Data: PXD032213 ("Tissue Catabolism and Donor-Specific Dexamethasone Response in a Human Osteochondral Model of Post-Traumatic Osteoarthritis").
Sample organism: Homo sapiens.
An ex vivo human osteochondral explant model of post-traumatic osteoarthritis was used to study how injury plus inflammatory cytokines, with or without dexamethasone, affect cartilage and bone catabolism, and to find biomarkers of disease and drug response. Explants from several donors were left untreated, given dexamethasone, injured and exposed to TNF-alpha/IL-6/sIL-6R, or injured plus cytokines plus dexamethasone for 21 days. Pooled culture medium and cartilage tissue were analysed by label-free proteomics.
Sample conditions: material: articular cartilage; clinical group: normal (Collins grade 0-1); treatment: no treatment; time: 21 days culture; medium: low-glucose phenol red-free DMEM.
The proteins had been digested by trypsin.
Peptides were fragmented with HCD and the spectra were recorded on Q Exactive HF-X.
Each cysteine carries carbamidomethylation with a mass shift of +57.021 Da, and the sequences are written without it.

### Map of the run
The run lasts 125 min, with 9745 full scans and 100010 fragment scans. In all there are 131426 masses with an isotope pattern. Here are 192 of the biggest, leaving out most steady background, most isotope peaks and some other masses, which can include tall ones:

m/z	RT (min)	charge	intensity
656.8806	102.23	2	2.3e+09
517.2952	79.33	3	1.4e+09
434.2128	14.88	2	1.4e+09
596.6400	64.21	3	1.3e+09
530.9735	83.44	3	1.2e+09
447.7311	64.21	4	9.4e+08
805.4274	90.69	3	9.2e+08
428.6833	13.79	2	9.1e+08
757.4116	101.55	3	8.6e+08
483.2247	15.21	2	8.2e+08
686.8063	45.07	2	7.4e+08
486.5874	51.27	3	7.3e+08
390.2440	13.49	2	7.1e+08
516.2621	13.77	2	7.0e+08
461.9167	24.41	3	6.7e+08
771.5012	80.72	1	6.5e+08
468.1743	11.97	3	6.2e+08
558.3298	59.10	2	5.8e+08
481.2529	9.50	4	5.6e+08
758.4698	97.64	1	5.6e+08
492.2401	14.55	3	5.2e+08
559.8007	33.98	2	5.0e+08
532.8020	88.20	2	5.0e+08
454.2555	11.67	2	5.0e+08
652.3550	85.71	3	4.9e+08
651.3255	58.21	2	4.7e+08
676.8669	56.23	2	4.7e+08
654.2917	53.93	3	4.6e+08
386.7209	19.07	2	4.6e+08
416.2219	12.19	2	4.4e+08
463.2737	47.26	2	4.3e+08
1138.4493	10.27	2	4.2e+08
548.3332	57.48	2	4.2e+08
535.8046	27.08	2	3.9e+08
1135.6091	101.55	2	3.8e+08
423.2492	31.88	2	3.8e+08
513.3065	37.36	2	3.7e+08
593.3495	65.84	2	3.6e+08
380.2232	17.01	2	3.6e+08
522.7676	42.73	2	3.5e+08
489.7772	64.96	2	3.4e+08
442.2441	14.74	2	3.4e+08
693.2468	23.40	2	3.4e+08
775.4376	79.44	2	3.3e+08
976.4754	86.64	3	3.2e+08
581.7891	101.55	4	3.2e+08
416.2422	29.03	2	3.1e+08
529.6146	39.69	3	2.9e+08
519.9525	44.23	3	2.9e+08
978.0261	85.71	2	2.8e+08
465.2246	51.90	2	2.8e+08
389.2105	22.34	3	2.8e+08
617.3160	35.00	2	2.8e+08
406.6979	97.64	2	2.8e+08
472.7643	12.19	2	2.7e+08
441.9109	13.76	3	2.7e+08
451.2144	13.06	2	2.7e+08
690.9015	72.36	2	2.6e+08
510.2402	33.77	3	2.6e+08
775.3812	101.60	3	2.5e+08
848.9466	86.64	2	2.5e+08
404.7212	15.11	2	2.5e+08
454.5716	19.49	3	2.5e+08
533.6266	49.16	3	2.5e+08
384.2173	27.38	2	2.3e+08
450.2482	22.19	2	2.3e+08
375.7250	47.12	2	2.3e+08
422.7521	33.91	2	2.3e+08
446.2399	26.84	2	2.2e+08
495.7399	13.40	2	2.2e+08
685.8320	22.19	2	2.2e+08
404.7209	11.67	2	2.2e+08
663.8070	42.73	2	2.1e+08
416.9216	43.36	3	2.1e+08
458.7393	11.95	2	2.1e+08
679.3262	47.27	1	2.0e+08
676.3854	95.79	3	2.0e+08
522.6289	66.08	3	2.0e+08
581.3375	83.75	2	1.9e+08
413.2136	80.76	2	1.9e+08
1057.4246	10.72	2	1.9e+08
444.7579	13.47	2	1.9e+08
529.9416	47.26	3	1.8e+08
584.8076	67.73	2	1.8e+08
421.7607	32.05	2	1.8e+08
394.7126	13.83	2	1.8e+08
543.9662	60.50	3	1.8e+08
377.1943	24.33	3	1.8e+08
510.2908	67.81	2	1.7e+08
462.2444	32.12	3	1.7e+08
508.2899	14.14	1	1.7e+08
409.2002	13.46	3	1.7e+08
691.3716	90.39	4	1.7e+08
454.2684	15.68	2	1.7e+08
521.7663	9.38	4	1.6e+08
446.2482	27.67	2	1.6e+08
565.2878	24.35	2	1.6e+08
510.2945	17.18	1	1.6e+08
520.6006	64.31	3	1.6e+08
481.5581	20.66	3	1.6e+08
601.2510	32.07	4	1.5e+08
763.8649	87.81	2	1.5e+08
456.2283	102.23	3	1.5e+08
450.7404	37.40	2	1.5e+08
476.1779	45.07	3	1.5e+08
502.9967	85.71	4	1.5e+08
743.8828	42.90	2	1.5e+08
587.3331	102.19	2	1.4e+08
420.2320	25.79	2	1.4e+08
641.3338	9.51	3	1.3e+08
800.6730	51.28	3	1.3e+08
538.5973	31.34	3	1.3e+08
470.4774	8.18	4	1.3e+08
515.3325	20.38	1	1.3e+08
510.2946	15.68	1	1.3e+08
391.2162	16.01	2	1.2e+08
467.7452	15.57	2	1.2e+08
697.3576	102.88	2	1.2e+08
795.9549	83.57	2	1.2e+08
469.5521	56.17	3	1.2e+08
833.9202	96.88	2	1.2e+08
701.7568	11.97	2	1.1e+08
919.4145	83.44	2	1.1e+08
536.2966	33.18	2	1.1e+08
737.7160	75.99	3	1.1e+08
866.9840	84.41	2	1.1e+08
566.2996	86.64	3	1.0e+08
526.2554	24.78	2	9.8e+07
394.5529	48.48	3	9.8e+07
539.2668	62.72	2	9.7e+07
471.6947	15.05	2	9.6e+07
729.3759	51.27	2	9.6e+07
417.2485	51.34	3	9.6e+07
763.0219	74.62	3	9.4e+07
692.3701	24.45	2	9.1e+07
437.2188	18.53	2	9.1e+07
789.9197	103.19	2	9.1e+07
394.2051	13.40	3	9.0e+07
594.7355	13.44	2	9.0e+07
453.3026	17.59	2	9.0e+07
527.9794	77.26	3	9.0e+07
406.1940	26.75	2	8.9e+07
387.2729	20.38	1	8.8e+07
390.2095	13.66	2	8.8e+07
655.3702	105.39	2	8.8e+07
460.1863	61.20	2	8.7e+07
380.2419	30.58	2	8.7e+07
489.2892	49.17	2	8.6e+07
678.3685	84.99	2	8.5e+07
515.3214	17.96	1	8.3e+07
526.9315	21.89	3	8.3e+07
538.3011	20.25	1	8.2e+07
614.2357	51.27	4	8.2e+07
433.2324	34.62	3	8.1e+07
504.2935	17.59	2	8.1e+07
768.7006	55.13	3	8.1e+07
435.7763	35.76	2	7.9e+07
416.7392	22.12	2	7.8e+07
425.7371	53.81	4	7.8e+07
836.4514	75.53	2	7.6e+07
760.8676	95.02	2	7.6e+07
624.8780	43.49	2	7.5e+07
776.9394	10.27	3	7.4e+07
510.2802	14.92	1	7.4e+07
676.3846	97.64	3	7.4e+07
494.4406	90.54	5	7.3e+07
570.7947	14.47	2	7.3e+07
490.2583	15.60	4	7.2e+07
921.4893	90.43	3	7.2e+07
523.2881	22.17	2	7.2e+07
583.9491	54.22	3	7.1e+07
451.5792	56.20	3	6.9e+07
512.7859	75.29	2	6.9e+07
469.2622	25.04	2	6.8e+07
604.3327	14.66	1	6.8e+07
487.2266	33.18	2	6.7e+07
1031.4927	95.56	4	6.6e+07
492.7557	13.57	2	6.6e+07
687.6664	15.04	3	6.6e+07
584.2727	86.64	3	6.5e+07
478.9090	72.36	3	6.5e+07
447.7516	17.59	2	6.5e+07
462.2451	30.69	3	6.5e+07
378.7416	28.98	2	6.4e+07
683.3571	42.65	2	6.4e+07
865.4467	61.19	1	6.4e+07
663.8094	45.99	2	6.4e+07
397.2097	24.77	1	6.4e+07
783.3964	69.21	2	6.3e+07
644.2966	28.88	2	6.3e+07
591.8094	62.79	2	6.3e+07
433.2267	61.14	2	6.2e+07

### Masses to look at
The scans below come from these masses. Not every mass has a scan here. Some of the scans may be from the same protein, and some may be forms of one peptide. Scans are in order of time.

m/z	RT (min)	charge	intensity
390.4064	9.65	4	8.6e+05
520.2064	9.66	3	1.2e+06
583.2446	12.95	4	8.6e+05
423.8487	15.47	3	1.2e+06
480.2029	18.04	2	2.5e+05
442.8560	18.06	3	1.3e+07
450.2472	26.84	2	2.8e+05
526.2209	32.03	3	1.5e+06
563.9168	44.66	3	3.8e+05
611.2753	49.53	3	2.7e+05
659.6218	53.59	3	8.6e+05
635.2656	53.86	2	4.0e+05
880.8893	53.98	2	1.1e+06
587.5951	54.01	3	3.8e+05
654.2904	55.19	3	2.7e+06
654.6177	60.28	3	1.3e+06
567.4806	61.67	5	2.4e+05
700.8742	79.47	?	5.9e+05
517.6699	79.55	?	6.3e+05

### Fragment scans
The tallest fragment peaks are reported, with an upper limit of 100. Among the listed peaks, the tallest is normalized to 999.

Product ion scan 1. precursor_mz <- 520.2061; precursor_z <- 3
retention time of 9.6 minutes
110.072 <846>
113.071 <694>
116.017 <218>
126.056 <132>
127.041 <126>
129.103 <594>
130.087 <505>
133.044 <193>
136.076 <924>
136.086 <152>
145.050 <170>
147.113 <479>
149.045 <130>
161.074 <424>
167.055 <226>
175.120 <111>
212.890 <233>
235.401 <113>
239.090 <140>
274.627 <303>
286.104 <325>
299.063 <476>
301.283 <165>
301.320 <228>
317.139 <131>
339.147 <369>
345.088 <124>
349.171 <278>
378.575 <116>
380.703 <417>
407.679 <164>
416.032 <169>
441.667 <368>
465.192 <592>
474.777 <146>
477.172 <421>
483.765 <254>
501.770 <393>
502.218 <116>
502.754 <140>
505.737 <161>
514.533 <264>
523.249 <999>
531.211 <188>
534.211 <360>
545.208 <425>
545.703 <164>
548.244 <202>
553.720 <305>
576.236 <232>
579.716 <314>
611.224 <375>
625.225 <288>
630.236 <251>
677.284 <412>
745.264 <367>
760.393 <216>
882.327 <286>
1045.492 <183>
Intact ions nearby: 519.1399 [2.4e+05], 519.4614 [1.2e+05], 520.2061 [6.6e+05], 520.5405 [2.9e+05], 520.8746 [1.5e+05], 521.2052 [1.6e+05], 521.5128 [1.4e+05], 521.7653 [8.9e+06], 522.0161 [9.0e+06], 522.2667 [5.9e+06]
Assignment: RCCVTHDCCYK
Confidence: 99%
Source protein: Phospholipase A2, membrane associated (PLA2G2A, P14555)
Fragment assignments: y1 (147.113) | y4 (630.236) | y5 (745.264) | y6 (882.327) | y6^2 (441.667) | b2 (317.139) | b3 (477.172) | b3^2 (239.090) | b4 (576.236) | b5 (677.284) | b5^2 (339.147) | b6^2 (407.679) | b7^2 (465.192) | b8^2 (545.208) | b9^2 (625.225) | y1-H2O (129.103) | y1-NH3 (130.087) | a4 (548.244) | p-NH3^3 (514.533) | Imm-H (110.072) | Imm-C(cam) (133.044) | Imm-Y (136.076)

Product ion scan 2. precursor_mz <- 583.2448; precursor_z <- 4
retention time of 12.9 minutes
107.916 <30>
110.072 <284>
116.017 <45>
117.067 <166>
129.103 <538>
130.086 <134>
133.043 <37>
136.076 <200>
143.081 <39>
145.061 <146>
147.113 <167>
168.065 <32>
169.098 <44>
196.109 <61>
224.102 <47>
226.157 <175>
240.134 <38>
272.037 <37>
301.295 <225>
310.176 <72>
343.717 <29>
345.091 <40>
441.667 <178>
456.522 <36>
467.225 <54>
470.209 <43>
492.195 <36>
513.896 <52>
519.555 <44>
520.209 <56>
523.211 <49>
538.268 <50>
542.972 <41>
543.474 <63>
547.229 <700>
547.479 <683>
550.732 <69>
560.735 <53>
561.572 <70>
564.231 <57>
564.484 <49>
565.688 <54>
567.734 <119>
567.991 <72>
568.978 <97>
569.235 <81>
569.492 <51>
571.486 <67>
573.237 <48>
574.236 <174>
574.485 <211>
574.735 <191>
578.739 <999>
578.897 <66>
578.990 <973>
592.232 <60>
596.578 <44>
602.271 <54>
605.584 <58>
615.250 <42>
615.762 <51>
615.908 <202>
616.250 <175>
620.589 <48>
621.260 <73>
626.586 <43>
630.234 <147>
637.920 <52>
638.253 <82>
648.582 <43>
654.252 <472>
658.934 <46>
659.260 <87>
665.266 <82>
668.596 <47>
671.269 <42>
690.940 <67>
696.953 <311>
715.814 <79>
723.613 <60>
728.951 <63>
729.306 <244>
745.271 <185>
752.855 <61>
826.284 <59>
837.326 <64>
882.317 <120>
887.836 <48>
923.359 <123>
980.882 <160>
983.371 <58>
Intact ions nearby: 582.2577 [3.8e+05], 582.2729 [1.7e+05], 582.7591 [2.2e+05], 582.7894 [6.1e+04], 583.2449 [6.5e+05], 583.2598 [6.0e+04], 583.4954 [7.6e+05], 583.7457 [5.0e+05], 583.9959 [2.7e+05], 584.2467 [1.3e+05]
Relative to scan 1, this peptide measures about 771.35 Da heavier. Recurring here: scan 1's y1, y4, y5, y6 and y6^2.
Assignment: GSPKDATDRCCVTHDCCYK
Confidence: 99%
Source protein: Phospholipase A2, membrane associated (PLA2G2A, P14555)
Fragment assignments: y1 (147.113) | y2 (310.176) | y3 (470.209) | y4 (630.234) | y5 (745.271) | y6 (882.317) | y6^2 (441.667) | y7 (983.371) | y7^2 (492.195) | y11^3 (520.209) | y12^2 (837.326) | y13^2 (887.836) | y13^3 (592.232) | y14^2 (923.359) | y14^3 (615.908) | y15^2 (980.882) | y15^3 (654.252) | y16^3 (696.953) | y17^3 (729.306) | y17^4 (547.229) | b2 (145.061) | y1-H2O (129.103) | y1-NH3 (130.086) | b3-H2O (224.102) | b5-H2O (467.225) | b6-H2O (538.268) | b11-H2O^2 (615.762) | b11-NH3^2 (616.250) | b13-H2O^2 (715.814) | a2 (117.067) | p-H2O^4 (578.739) | p-NH3^4 (578.990) | internal-PK (226.157) | Imm-H (110.072) | Imm-C(cam) (133.043) | Imm-Y (136.076) | y17^4 M+1 (547.479)

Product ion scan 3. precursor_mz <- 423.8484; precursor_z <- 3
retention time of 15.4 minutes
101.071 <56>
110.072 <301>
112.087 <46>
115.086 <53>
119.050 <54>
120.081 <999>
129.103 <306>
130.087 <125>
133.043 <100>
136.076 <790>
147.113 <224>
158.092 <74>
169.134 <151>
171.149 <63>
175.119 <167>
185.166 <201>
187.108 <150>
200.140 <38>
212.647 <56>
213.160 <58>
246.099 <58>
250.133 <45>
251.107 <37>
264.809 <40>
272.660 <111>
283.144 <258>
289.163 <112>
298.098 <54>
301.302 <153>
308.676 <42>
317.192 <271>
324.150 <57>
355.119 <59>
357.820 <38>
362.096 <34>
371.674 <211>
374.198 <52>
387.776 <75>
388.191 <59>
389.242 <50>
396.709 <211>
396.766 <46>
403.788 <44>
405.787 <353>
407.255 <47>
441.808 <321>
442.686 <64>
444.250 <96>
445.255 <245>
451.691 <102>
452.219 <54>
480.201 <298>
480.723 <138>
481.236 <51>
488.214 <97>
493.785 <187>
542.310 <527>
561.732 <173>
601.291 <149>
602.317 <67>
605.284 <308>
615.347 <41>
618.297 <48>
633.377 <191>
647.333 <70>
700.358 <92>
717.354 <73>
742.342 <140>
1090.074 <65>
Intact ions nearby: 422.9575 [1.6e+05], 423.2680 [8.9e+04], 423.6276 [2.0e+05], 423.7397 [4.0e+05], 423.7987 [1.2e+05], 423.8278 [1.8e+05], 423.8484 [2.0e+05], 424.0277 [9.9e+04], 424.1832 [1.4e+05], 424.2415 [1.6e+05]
Assignment: FYGCHCGVGGR
Confidence: 99%
Source protein: Phospholipase A2, membrane associated (PLA2G2A, P14555)
Fragment assignments: y1 (175.119) | y3 (289.163) | y5 (445.255) | y6 (605.284) | y7 (742.342) | y7^2 (371.674) | y8^2 (451.691) | y9^2 (480.201) | y10^2 (561.732) | y1-NH3 (158.092) | a2 (283.144) | internal-CH (298.098) | internal-GCH (355.119) | Imm-H (110.072) | Imm-R-NH3 (112.087) | Imm-F (120.081) | Imm-C(cam) (133.043) | Imm-Y (136.076)

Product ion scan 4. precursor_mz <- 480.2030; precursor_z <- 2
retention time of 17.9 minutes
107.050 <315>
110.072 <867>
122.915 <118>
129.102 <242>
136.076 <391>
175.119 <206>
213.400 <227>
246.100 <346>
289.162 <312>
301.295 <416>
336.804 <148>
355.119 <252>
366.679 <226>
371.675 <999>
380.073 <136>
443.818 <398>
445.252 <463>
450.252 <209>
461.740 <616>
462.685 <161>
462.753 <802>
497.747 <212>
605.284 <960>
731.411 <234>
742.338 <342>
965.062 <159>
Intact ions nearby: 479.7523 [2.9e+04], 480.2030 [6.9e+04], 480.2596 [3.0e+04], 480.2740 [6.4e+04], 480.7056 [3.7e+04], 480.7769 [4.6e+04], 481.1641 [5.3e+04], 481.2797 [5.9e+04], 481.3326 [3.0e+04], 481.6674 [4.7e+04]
Relative to scan 3, this peptide measures about 310.13 Da lighter. The peaks in common include scan 3's y1, y3, y5, y6, y7 and y7^2.
Assignment: GCHCGVGGR
Confidence: 99%
Source protein: Phospholipase A2, membrane associated (PLA2G2A, P14555)
Fragment assignments: y1 (175.119) | y3 (289.162) | y5 (445.252) | y6 (605.284) | y7 (742.338) | y7^2 (371.675) | b3 (355.119) | Imm-H (110.072)

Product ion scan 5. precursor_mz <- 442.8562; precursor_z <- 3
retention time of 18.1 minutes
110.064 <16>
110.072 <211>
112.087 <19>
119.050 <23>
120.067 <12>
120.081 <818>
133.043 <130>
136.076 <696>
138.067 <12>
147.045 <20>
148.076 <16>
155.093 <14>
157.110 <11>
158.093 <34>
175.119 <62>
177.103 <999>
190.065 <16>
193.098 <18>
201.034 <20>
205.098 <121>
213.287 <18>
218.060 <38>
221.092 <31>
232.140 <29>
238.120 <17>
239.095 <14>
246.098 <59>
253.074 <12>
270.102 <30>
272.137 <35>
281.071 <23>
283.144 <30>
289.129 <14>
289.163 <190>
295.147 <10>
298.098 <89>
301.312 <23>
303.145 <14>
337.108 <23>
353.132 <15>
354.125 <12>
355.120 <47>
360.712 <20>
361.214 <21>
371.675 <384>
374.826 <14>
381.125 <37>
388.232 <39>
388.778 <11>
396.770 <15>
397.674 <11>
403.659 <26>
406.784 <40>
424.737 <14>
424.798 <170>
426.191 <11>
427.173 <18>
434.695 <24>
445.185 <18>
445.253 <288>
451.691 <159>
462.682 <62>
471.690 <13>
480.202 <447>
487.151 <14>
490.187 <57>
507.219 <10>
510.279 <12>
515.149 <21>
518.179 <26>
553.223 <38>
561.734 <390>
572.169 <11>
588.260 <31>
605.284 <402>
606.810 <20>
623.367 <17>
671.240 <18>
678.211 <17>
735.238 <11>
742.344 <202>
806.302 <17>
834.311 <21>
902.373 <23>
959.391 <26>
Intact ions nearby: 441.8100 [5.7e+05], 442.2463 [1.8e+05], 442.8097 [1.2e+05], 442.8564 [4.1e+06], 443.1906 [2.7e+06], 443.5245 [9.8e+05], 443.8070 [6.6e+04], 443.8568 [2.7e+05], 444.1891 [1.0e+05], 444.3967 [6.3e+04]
Compared with scan 3, this peptide measures about 57.02 Da heavier. Recurring here: scan 3's y3, y5, y6, y7, y7^2, y8^2, y9^2 and y10^2.
Assignment: GFYGCHCGVGGR
Confidence: 99%
Source protein: Phospholipase A2, membrane associated (PLA2G2A, P14555)
Fragment assignments: y1 (175.119) | y2 (232.140) | y3 (289.163) | y4 (388.232) | y5 (445.253) | y6 (605.284) | y6^2 (303.145) | y7 (742.344) | y7^2 (371.675) | y8 (902.373) | y8^2 (451.691) | y9 (959.391) | y9^2 (480.202) | y10^2 (561.734) | y10^3 (374.826) | b2 (205.098) | y1-H2O (157.110) | y1-NH3 (158.093) | y3-NH3 (272.137) | y6-NH3 (588.260) | y9-NH3^2 (471.690) | y10-NH3^2 (553.223) | a2 (177.103) | internal-GC-CO (190.065) | internal-YG-CO (193.098) | internal-GC (218.060) | internal-YG (221.092) | internal-CH-CO (270.102) | internal-CH (298.098) | internal-GCH (355.120) | internal-YGC (381.125) | internal-GCHC (515.149) | internal-YGCH (518.179) | Imm-H (110.072) | Imm-R-NH3 (112.087) | Imm-F (120.081) | Imm-C(cam) (133.043) | Imm-Y (136.076)

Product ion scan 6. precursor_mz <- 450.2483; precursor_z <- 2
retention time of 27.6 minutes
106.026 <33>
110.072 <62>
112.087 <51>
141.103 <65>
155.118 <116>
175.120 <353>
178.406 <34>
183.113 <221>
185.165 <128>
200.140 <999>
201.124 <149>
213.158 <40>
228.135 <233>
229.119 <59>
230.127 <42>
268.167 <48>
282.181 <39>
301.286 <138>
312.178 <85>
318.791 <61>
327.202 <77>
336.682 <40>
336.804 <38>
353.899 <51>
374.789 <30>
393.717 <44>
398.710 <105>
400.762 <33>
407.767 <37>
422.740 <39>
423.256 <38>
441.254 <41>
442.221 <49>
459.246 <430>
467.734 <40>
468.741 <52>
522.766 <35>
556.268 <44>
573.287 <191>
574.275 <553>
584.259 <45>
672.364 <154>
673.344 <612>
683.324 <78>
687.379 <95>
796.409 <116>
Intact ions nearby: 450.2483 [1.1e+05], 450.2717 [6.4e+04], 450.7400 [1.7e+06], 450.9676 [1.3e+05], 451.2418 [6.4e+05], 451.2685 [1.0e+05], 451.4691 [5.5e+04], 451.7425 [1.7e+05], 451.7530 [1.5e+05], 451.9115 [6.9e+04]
Assignment: NLVNFHR
Confidence: 98%
Source protein: Phospholipase A2, membrane associated (PLA2G2A, P14555)
Fragment assignments: y1 (175.120) | y2 (312.178) | y3 (459.246) | y4 (573.287) | y5 (672.364) | y5^2 (336.682) | b2 (228.135) | b3 (327.202) | y3-NH3 (442.221) | y4-NH3 (556.268) | a2 (200.140) | internal-LV-CO (185.165) | internal-LV (213.158) | Imm-H (110.072) | Imm-R-NH3 (112.087)

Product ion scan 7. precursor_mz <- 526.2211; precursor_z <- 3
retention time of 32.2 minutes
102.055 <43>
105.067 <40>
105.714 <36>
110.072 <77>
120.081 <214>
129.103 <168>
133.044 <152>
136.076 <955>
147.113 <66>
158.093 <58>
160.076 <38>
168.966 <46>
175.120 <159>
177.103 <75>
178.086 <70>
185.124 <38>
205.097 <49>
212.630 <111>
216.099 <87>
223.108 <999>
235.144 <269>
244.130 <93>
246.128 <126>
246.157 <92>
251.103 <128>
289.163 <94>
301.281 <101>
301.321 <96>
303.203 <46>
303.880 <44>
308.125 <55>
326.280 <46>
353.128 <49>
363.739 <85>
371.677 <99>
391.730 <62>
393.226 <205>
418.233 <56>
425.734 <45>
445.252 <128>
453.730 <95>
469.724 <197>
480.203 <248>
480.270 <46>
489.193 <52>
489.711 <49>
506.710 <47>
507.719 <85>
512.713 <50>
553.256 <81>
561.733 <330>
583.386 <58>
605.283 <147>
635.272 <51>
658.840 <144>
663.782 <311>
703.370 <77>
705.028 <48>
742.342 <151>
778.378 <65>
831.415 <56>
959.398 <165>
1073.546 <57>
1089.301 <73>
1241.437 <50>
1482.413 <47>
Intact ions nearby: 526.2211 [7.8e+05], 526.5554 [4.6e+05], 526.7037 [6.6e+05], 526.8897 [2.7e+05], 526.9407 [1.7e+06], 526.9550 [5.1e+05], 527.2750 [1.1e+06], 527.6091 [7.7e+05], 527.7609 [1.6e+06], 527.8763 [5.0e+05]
Compared with scan 5, this peptide measures about 250.09 Da heavier. Shared peaks include that scan's y3, y5, y6, y7, y7^2, y9, y9^2 and y10^2.
Assignment: SYGFYGCHCGVGGR
Confidence: 99%
Source protein: Phospholipase A2, membrane associated (PLA2G2A, P14555)
Fragment assignments: y1 (175.120) | y3 (289.163) | y5 (445.252) | y6 (605.283) | y7 (742.342) | y7^2 (371.677) | y9 (959.398) | y9^2 (480.203) | y10^2 (561.733) | y11^2 (635.272) | y12^2 (663.782) | b2 (251.103) | b3 (308.125) | y1-NH3 (158.093) | a2 (223.108) | internal-GF-CO (177.103) | internal-GF (205.097) | Imm-H (110.072) | Imm-F (120.081) | Imm-C(cam) (133.044) | Imm-Y (136.076)

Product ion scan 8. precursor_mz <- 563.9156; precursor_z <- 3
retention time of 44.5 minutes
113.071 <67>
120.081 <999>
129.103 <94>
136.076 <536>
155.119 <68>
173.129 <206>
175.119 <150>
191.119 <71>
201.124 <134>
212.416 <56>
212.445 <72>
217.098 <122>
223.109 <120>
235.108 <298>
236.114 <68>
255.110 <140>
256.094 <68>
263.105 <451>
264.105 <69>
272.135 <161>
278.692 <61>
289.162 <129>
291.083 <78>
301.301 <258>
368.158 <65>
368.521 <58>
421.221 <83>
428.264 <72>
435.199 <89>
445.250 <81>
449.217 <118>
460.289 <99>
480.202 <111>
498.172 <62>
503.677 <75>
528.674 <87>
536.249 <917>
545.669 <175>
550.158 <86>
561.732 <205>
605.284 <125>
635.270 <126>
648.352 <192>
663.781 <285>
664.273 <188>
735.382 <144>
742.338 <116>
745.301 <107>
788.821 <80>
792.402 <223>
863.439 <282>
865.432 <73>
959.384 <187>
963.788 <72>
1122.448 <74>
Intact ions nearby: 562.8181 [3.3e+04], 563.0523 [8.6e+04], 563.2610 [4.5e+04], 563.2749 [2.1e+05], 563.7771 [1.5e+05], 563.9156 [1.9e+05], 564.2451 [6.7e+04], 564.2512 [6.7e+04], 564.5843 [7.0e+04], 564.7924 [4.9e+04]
Compared with scan 7, the neutral mass is about 113.08 Da heavier. Shared peaks include that scan's y5, y6, y7, y9, y9^2, y10^2, y11^2 and y12^2.
Assignment: LSYGFYGCHCGVGGR
Confidence: 99%
Source protein: Phospholipase A2, membrane associated (PLA2G2A, P14555)
Fragment assignments: y1 (175.119) | y3 (289.162) | y5 (445.250) | y6 (605.284) | y7 (742.338) | y9 (959.384) | y9^2 (480.202) | y10 (1122.448) | y10^2 (561.732) | y11^2 (635.270) | y12^2 (663.781) | y13^2 (745.301) | y14^2 (788.821) | b2 (201.124) | y3-NH3 (272.135) | a2 (173.129) | internal-YGF (368.158) | Imm-F (120.081) | Imm-Y (136.076)

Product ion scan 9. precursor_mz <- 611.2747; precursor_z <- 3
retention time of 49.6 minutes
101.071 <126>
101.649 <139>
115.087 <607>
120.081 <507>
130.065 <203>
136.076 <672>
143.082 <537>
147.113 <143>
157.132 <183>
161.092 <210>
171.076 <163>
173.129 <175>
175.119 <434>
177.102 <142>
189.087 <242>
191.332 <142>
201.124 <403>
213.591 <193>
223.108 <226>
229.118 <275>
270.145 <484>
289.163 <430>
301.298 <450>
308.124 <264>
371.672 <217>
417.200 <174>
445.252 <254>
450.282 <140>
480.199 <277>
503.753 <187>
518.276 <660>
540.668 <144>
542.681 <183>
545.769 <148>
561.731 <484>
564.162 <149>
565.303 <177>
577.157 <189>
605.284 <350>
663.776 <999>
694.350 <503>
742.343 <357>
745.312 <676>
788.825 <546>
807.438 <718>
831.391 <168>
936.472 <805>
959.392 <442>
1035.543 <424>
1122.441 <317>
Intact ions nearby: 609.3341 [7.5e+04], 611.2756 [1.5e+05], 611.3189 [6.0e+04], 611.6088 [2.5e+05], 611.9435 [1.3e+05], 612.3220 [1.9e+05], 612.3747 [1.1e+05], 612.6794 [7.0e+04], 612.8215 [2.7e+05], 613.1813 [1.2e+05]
Compared with scan 8, the neutral mass is about 142.08 Da heavier. The peaks in common include scan 8's y6, y7, y9, y9^2, y10^2, y12^2, y13^2 and y14^2.
Assignment: AALSYGFYGCHCGVGGR
Confidence: 99%
Source protein: Phospholipase A2, membrane associated (PLA2G2A, P14555)
Fragment assignments: y1 (175.119) | y3 (289.163) | y5 (445.252) | y6 (605.284) | y7 (742.343) | y7^2 (371.672) | y9 (959.392) | y9^2 (480.199) | y10^2 (561.731) | y12^2 (663.776) | y13^2 (745.312) | y14^2 (788.825) | b2 (143.082) | a2 (115.087) | internal-LS-CO (173.129) | internal-LS (201.124) | internal-SYG (308.124) | Imm-F (120.081) | Imm-Y (136.076)

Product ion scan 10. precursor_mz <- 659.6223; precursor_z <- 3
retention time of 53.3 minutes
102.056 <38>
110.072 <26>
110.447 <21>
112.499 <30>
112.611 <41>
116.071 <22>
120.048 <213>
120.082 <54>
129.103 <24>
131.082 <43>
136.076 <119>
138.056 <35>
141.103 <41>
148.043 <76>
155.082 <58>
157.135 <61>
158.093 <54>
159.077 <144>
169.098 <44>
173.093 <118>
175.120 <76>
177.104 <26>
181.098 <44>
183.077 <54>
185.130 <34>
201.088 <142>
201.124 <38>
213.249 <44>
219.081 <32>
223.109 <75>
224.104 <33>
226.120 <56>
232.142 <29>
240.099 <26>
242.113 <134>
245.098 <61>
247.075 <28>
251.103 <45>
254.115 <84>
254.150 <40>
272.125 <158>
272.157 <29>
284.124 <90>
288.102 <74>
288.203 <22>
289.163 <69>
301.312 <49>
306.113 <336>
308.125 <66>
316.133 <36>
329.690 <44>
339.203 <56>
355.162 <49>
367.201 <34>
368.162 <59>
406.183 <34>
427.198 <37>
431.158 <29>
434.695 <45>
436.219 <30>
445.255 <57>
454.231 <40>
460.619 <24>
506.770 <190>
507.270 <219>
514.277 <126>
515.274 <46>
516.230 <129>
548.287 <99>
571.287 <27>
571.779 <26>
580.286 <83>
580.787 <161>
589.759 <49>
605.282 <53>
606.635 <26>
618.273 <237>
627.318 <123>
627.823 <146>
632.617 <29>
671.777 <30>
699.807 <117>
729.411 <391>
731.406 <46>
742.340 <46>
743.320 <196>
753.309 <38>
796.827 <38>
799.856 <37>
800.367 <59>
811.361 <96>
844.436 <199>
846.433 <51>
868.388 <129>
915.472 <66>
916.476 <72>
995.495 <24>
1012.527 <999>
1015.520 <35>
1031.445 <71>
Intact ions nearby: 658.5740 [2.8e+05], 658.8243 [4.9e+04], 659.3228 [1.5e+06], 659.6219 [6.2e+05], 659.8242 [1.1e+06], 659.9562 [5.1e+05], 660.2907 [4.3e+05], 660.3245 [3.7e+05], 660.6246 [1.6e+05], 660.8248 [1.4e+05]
Assignment: EAALSYGFYGCH(+15.99)CGVGGR
Confidence: 30%
Runners-up: another sequence or form 70%
Source protein: Phospholipase A2, membrane associated (PLA2G2A, P14555), if the peptide is right
Fragment assignments: y1 (175.120) | y2 (232.142) | y3 (289.163) | y5 (445.255) | y6 (605.282) | y12^2 (671.777) | y13^2 (753.309) | y14^2 (796.827) | b2 (201.088) | b3 (272.125) | y1-NH3 (158.093) | b2-H2O (183.077) | b3-H2O (254.115) | b4-H2O (367.201) | b5-H2O (454.231) | a1 (102.056) | a2 (173.093) | Imm-H (110.072) | Imm-F (120.082) | Imm-Y (136.076)

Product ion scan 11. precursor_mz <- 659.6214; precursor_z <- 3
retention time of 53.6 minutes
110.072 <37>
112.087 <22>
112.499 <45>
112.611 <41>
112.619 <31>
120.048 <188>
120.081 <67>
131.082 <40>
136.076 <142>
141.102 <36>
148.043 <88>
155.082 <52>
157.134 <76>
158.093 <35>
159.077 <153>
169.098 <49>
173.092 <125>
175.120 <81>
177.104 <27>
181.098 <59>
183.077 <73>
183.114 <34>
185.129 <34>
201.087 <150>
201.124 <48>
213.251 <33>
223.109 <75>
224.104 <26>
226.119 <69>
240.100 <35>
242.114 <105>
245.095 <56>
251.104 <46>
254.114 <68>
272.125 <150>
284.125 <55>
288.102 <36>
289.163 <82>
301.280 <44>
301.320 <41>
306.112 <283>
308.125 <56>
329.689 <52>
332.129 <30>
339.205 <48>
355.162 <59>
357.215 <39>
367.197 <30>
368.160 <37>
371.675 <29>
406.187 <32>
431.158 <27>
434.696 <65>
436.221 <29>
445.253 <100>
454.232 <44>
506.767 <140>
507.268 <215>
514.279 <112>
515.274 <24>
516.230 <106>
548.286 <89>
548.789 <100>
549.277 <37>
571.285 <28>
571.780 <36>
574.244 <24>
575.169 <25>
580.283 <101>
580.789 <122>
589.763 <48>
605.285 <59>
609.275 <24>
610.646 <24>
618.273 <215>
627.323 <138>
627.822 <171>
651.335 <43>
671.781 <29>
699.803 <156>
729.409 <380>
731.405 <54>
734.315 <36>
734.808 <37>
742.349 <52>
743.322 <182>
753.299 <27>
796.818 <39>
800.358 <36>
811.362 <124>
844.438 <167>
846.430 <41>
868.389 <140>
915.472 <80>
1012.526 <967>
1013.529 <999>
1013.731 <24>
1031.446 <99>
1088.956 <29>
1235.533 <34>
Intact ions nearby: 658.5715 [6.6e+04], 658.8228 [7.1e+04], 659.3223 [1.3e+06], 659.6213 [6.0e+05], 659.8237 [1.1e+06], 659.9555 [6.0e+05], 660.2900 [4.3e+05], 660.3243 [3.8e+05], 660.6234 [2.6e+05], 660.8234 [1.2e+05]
Assignment: none found

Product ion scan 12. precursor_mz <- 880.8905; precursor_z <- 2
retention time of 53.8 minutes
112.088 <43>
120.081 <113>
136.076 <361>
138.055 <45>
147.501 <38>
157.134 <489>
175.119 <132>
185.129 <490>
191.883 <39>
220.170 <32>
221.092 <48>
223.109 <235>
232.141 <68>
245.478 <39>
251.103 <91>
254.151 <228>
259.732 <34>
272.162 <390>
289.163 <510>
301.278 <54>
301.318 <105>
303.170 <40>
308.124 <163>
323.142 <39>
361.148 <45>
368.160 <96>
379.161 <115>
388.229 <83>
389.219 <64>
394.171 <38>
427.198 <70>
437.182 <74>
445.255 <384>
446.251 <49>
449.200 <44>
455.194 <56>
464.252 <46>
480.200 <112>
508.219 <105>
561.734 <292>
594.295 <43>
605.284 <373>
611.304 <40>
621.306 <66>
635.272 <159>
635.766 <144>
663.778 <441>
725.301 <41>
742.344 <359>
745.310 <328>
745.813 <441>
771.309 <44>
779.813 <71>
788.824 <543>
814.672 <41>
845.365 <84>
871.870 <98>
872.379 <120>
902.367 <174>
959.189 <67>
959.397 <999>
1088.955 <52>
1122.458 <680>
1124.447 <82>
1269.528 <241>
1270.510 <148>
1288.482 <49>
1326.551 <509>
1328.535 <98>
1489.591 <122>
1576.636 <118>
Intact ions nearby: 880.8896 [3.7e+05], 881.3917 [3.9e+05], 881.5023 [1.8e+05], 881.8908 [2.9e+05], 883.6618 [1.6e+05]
Against scan 9, this peptide measures about 71.04 Da lighter. Shared peaks include scan 9's y6, y7, y9, y9^2, y10^2, y12^2, y13^2 and y14^2.
Assignment: ALSYGFYGCHCGVGGR
Confidence: 99%
Source protein: Phospholipase A2, membrane associated (PLA2G2A, P14555)
Fragment assignments: y1 (175.119) | y2 (232.141) | y3 (289.163) | y4 (388.229) | y5 (445.255) | y6 (605.284) | y7 (742.344) | y8 (902.367) | y9 (959.397) | y9^2 (480.200) | y10 (1122.458) | y10^2 (561.734) | y11 (1269.528) | y11^2 (635.272) | y12 (1326.551) | y12^2 (663.778) | y13^2 (745.310) | y14 (1576.636) | y14^2 (788.824) | y15^2 (845.365) | b2 (185.129) | b3 (272.162) | y14-H2O^2 (779.813) | b3-H2O (254.151) | b6-H2O (621.306) | a2 (157.134) | p-H2O^2 (871.870) | p-NH3^2 (872.379) | internal-YG (221.092) | internal-SY-CO (223.109) | internal-SY (251.103) | internal-SYG (308.124) | internal-YGF (368.160) | internal-SYGF (455.194) | Imm-R-NH3 (112.088) | Imm-F (120.081) | Imm-Y (136.076) | y13^2 M+1 (745.813)

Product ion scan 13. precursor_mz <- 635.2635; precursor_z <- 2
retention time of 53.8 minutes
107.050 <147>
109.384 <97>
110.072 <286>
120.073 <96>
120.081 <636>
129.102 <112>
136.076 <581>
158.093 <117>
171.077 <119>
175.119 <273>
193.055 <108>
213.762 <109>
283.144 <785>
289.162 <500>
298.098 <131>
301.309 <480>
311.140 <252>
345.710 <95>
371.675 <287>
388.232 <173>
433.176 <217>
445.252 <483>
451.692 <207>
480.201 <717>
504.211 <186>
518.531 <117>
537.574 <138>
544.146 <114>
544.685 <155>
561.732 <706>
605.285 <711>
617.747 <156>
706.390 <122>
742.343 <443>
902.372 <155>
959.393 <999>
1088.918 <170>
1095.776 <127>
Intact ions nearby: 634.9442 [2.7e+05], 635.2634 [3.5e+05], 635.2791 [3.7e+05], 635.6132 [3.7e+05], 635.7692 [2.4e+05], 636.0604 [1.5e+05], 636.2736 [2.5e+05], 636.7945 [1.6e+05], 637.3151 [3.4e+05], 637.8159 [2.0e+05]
The same neutral mass as scan 3, at another charge, but 38 min later. Recurring here: that scan's y3, y5, y6, y7, y7^2, y8^2, y9^2 and y10^2.
Assignment: FYGCHCGVGGR
Confidence: 90%
Source protein: Phospholipase A2, membrane associated (PLA2G2A, P14555)
Fragment assignments: y1 (175.119) | y3 (289.162) | y4 (388.232) | y5 (445.252) | y6 (605.285) | y7 (742.343) | y7^2 (371.675) | y8 (902.372) | y8^2 (451.692) | y9 (959.393) | y9^2 (480.201) | y10^2 (561.732) | b2 (311.140) | y1-NH3 (158.093) | a2 (283.144) | internal-CH (298.098) | Imm-H (110.072) | Imm-F (120.081) | Imm-Y (136.076)

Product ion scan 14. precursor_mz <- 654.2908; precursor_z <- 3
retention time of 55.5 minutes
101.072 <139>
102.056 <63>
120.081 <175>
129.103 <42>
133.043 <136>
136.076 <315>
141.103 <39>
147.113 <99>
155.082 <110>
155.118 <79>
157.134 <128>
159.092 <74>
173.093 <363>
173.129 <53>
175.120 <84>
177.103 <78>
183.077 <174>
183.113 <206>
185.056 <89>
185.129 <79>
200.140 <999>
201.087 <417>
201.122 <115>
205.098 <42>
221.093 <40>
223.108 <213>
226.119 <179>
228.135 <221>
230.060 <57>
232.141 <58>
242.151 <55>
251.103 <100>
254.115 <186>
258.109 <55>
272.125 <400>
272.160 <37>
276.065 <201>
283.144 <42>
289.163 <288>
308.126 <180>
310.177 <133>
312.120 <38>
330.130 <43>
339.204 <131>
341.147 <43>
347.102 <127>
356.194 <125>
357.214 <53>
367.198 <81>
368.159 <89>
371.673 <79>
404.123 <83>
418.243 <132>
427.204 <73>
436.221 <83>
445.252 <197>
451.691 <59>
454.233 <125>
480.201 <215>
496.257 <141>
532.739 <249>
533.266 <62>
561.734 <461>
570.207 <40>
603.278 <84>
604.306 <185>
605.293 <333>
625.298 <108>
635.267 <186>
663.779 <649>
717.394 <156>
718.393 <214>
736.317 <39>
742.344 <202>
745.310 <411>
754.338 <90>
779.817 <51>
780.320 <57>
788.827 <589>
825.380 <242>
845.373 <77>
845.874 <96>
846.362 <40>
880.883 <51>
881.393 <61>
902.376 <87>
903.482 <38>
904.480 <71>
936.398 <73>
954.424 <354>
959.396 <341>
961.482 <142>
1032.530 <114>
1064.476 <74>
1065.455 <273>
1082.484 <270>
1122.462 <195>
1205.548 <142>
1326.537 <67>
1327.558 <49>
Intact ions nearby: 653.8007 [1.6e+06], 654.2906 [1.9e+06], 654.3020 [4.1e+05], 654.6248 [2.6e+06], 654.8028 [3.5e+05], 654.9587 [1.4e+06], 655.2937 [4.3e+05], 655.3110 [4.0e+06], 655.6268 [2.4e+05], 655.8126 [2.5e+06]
Compared with scan 9, the neutral mass is about 129.05 Da heavier. Recurring here: that scan's y7, y7^2, y9, y9^2, y10^2, y12^2, y13^2 and y14^2. Moved by the same mass: scan 9's b2 to 272.125 (b3 here).
Assignment: EAALSYGFYGCHCGVGGR
Confidence: 99%
Source protein: Phospholipase A2, membrane associated (PLA2G2A, P14555)
Fragment assignments: y1 (175.120) | y2 (232.141) | y3 (289.163) | y5 (445.252) | y7 (742.344) | y7^2 (371.673) | y8 (902.376) | y8^2 (451.691) | y9 (959.396) | y9^2 (480.201) | y10 (1122.462) | y10^2 (561.734) | y11^2 (635.267) | y12^2 (663.779) | y13^2 (745.310) | y14^2 (788.827) | y15^2 (845.373) | y16^2 (880.883) | b2 (201.087) | b3 (272.125) | y14-H2O^2 (779.817) | y14-NH3^2 (780.320) | b2-H2O (183.077) | b3-H2O (254.115) | b4-H2O (367.198) | b5-H2O (454.233) | a1 (102.056) | a2 (173.093) | internal-AL-CO (157.134) | internal-GF-CO (177.103) | internal-AL (185.129) | internal-GF (205.098) | internal-YG (221.093) | internal-SY-CO (223.108) | internal-SY (251.103) | internal-ALS (272.160) | internal-SYG (308.126) | internal-YGF (368.159) | Imm-F (120.081) | Imm-C(cam) (133.043) | Imm-Y (136.076) | y15^2 M+1 (845.874) | y16^2 M+1 (881.393)

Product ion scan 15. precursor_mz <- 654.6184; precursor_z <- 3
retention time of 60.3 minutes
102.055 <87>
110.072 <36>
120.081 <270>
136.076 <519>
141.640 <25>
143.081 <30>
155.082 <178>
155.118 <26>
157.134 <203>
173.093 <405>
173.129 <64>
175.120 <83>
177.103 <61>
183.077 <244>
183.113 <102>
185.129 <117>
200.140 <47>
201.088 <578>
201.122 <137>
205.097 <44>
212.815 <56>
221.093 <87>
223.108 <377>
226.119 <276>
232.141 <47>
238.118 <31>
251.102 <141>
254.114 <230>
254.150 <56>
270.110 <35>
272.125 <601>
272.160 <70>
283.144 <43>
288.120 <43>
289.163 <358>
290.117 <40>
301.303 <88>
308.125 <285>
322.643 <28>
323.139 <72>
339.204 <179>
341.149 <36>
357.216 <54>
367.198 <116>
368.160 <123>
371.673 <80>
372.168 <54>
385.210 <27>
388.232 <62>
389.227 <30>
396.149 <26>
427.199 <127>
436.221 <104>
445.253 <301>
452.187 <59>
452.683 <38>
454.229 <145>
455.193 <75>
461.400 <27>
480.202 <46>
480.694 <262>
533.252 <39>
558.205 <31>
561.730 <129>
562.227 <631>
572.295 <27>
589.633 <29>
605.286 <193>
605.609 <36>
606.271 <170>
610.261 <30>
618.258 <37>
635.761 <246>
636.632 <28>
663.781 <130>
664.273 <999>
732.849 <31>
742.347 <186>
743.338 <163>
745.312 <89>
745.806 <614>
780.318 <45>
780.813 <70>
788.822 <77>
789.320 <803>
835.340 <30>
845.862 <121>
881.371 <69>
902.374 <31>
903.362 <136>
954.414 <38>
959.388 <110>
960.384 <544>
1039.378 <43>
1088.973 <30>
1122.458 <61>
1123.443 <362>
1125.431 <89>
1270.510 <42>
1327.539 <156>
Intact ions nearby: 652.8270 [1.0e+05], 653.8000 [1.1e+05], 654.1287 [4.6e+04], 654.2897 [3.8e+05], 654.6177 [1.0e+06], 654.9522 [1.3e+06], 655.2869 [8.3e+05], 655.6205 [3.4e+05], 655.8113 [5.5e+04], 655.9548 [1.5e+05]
Assignment: not identified

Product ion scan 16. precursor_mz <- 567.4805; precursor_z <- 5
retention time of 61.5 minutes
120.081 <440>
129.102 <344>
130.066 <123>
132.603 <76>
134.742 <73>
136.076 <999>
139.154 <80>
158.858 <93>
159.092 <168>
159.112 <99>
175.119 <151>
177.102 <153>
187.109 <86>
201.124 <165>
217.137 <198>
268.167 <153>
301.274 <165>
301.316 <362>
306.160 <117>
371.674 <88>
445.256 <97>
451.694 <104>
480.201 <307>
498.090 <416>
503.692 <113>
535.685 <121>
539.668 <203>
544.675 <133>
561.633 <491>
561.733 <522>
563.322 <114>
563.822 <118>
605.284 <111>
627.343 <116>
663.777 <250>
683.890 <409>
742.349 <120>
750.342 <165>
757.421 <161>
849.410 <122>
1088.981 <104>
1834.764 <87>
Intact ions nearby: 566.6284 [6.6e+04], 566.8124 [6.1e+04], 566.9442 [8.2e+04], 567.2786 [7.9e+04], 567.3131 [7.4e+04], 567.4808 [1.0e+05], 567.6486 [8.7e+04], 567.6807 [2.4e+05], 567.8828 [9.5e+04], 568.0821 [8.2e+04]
Compared with scan 14, this peptide measures about 872.52 Da heavier. The peaks in common include scan 14's y1, y5, y7, y7^2, y8^2, y9^2, y10^2 and y12^2.
Assignment: MIKLTTGKEAALSYGFYGCHCGVGGR
Confidence: 90%
Source protein: Phospholipase A2, membrane associated (PLA2G2A, P14555)
Fragment assignments: y1 (175.119) | y5 (445.256) | y6 (605.284) | y7 (742.349) | y7^2 (371.674) | y8^2 (451.694) | y9^2 (480.201) | y10^2 (561.733) | y12^2 (663.777) | b11-H2O^2 (563.822) | a2 (217.137) | internal-LS (201.124) | Imm-F (120.081) | Imm-Y (136.076)

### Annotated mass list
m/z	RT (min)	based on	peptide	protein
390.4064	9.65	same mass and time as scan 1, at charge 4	RCCVTHDCCYK	PLA2G2A
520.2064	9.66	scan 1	RCCVTHDCCYK	PLA2G2A
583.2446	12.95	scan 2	GSPKDATDRCCVTHDCCYK	PLA2G2A
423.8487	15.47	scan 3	FYGCHCGVGGR	PLA2G2A
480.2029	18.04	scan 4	GCHCGVGGR	PLA2G2A
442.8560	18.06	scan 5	GFYGCHCGVGGR	PLA2G2A
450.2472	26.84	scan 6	NLVNFHR	PLA2G2A
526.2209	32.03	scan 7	SYGFYGCHCGVGGR	PLA2G2A
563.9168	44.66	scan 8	LSYGFYGCHCGVGGR	PLA2G2A
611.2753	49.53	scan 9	AALSYGFYGCHCGVGGR	PLA2G2A
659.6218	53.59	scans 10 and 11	EAALSYGFYGCH(+15.99)CGVGGR (only a guess)	PLA2G2A, if the peptide is right
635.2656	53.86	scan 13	FYGCHCGVGGR	PLA2G2A
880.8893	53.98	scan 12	ALSYGFYGCHCGVGGR	PLA2G2A
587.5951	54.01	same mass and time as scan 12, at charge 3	ALSYGFYGCHCGVGGR	PLA2G2A
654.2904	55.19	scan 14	EAALSYGFYGCHCGVGGR	PLA2G2A
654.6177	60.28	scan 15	unlabelled	-
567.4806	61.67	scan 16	MIKLTTGKEAALSYGFYGCHCGVGGR	PLA2G2A
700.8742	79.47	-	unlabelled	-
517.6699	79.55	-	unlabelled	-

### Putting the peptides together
- Scans 1, 2, 3, 4, 5, 6, 7, 8, 9, 12, 13, 14 and 16: 12 peptides of Phospholipase A2, membrane associated (PLA2G2A, P14555). These scans cover residues 21-72 of its 144 residues. Scan 10 may belong here too.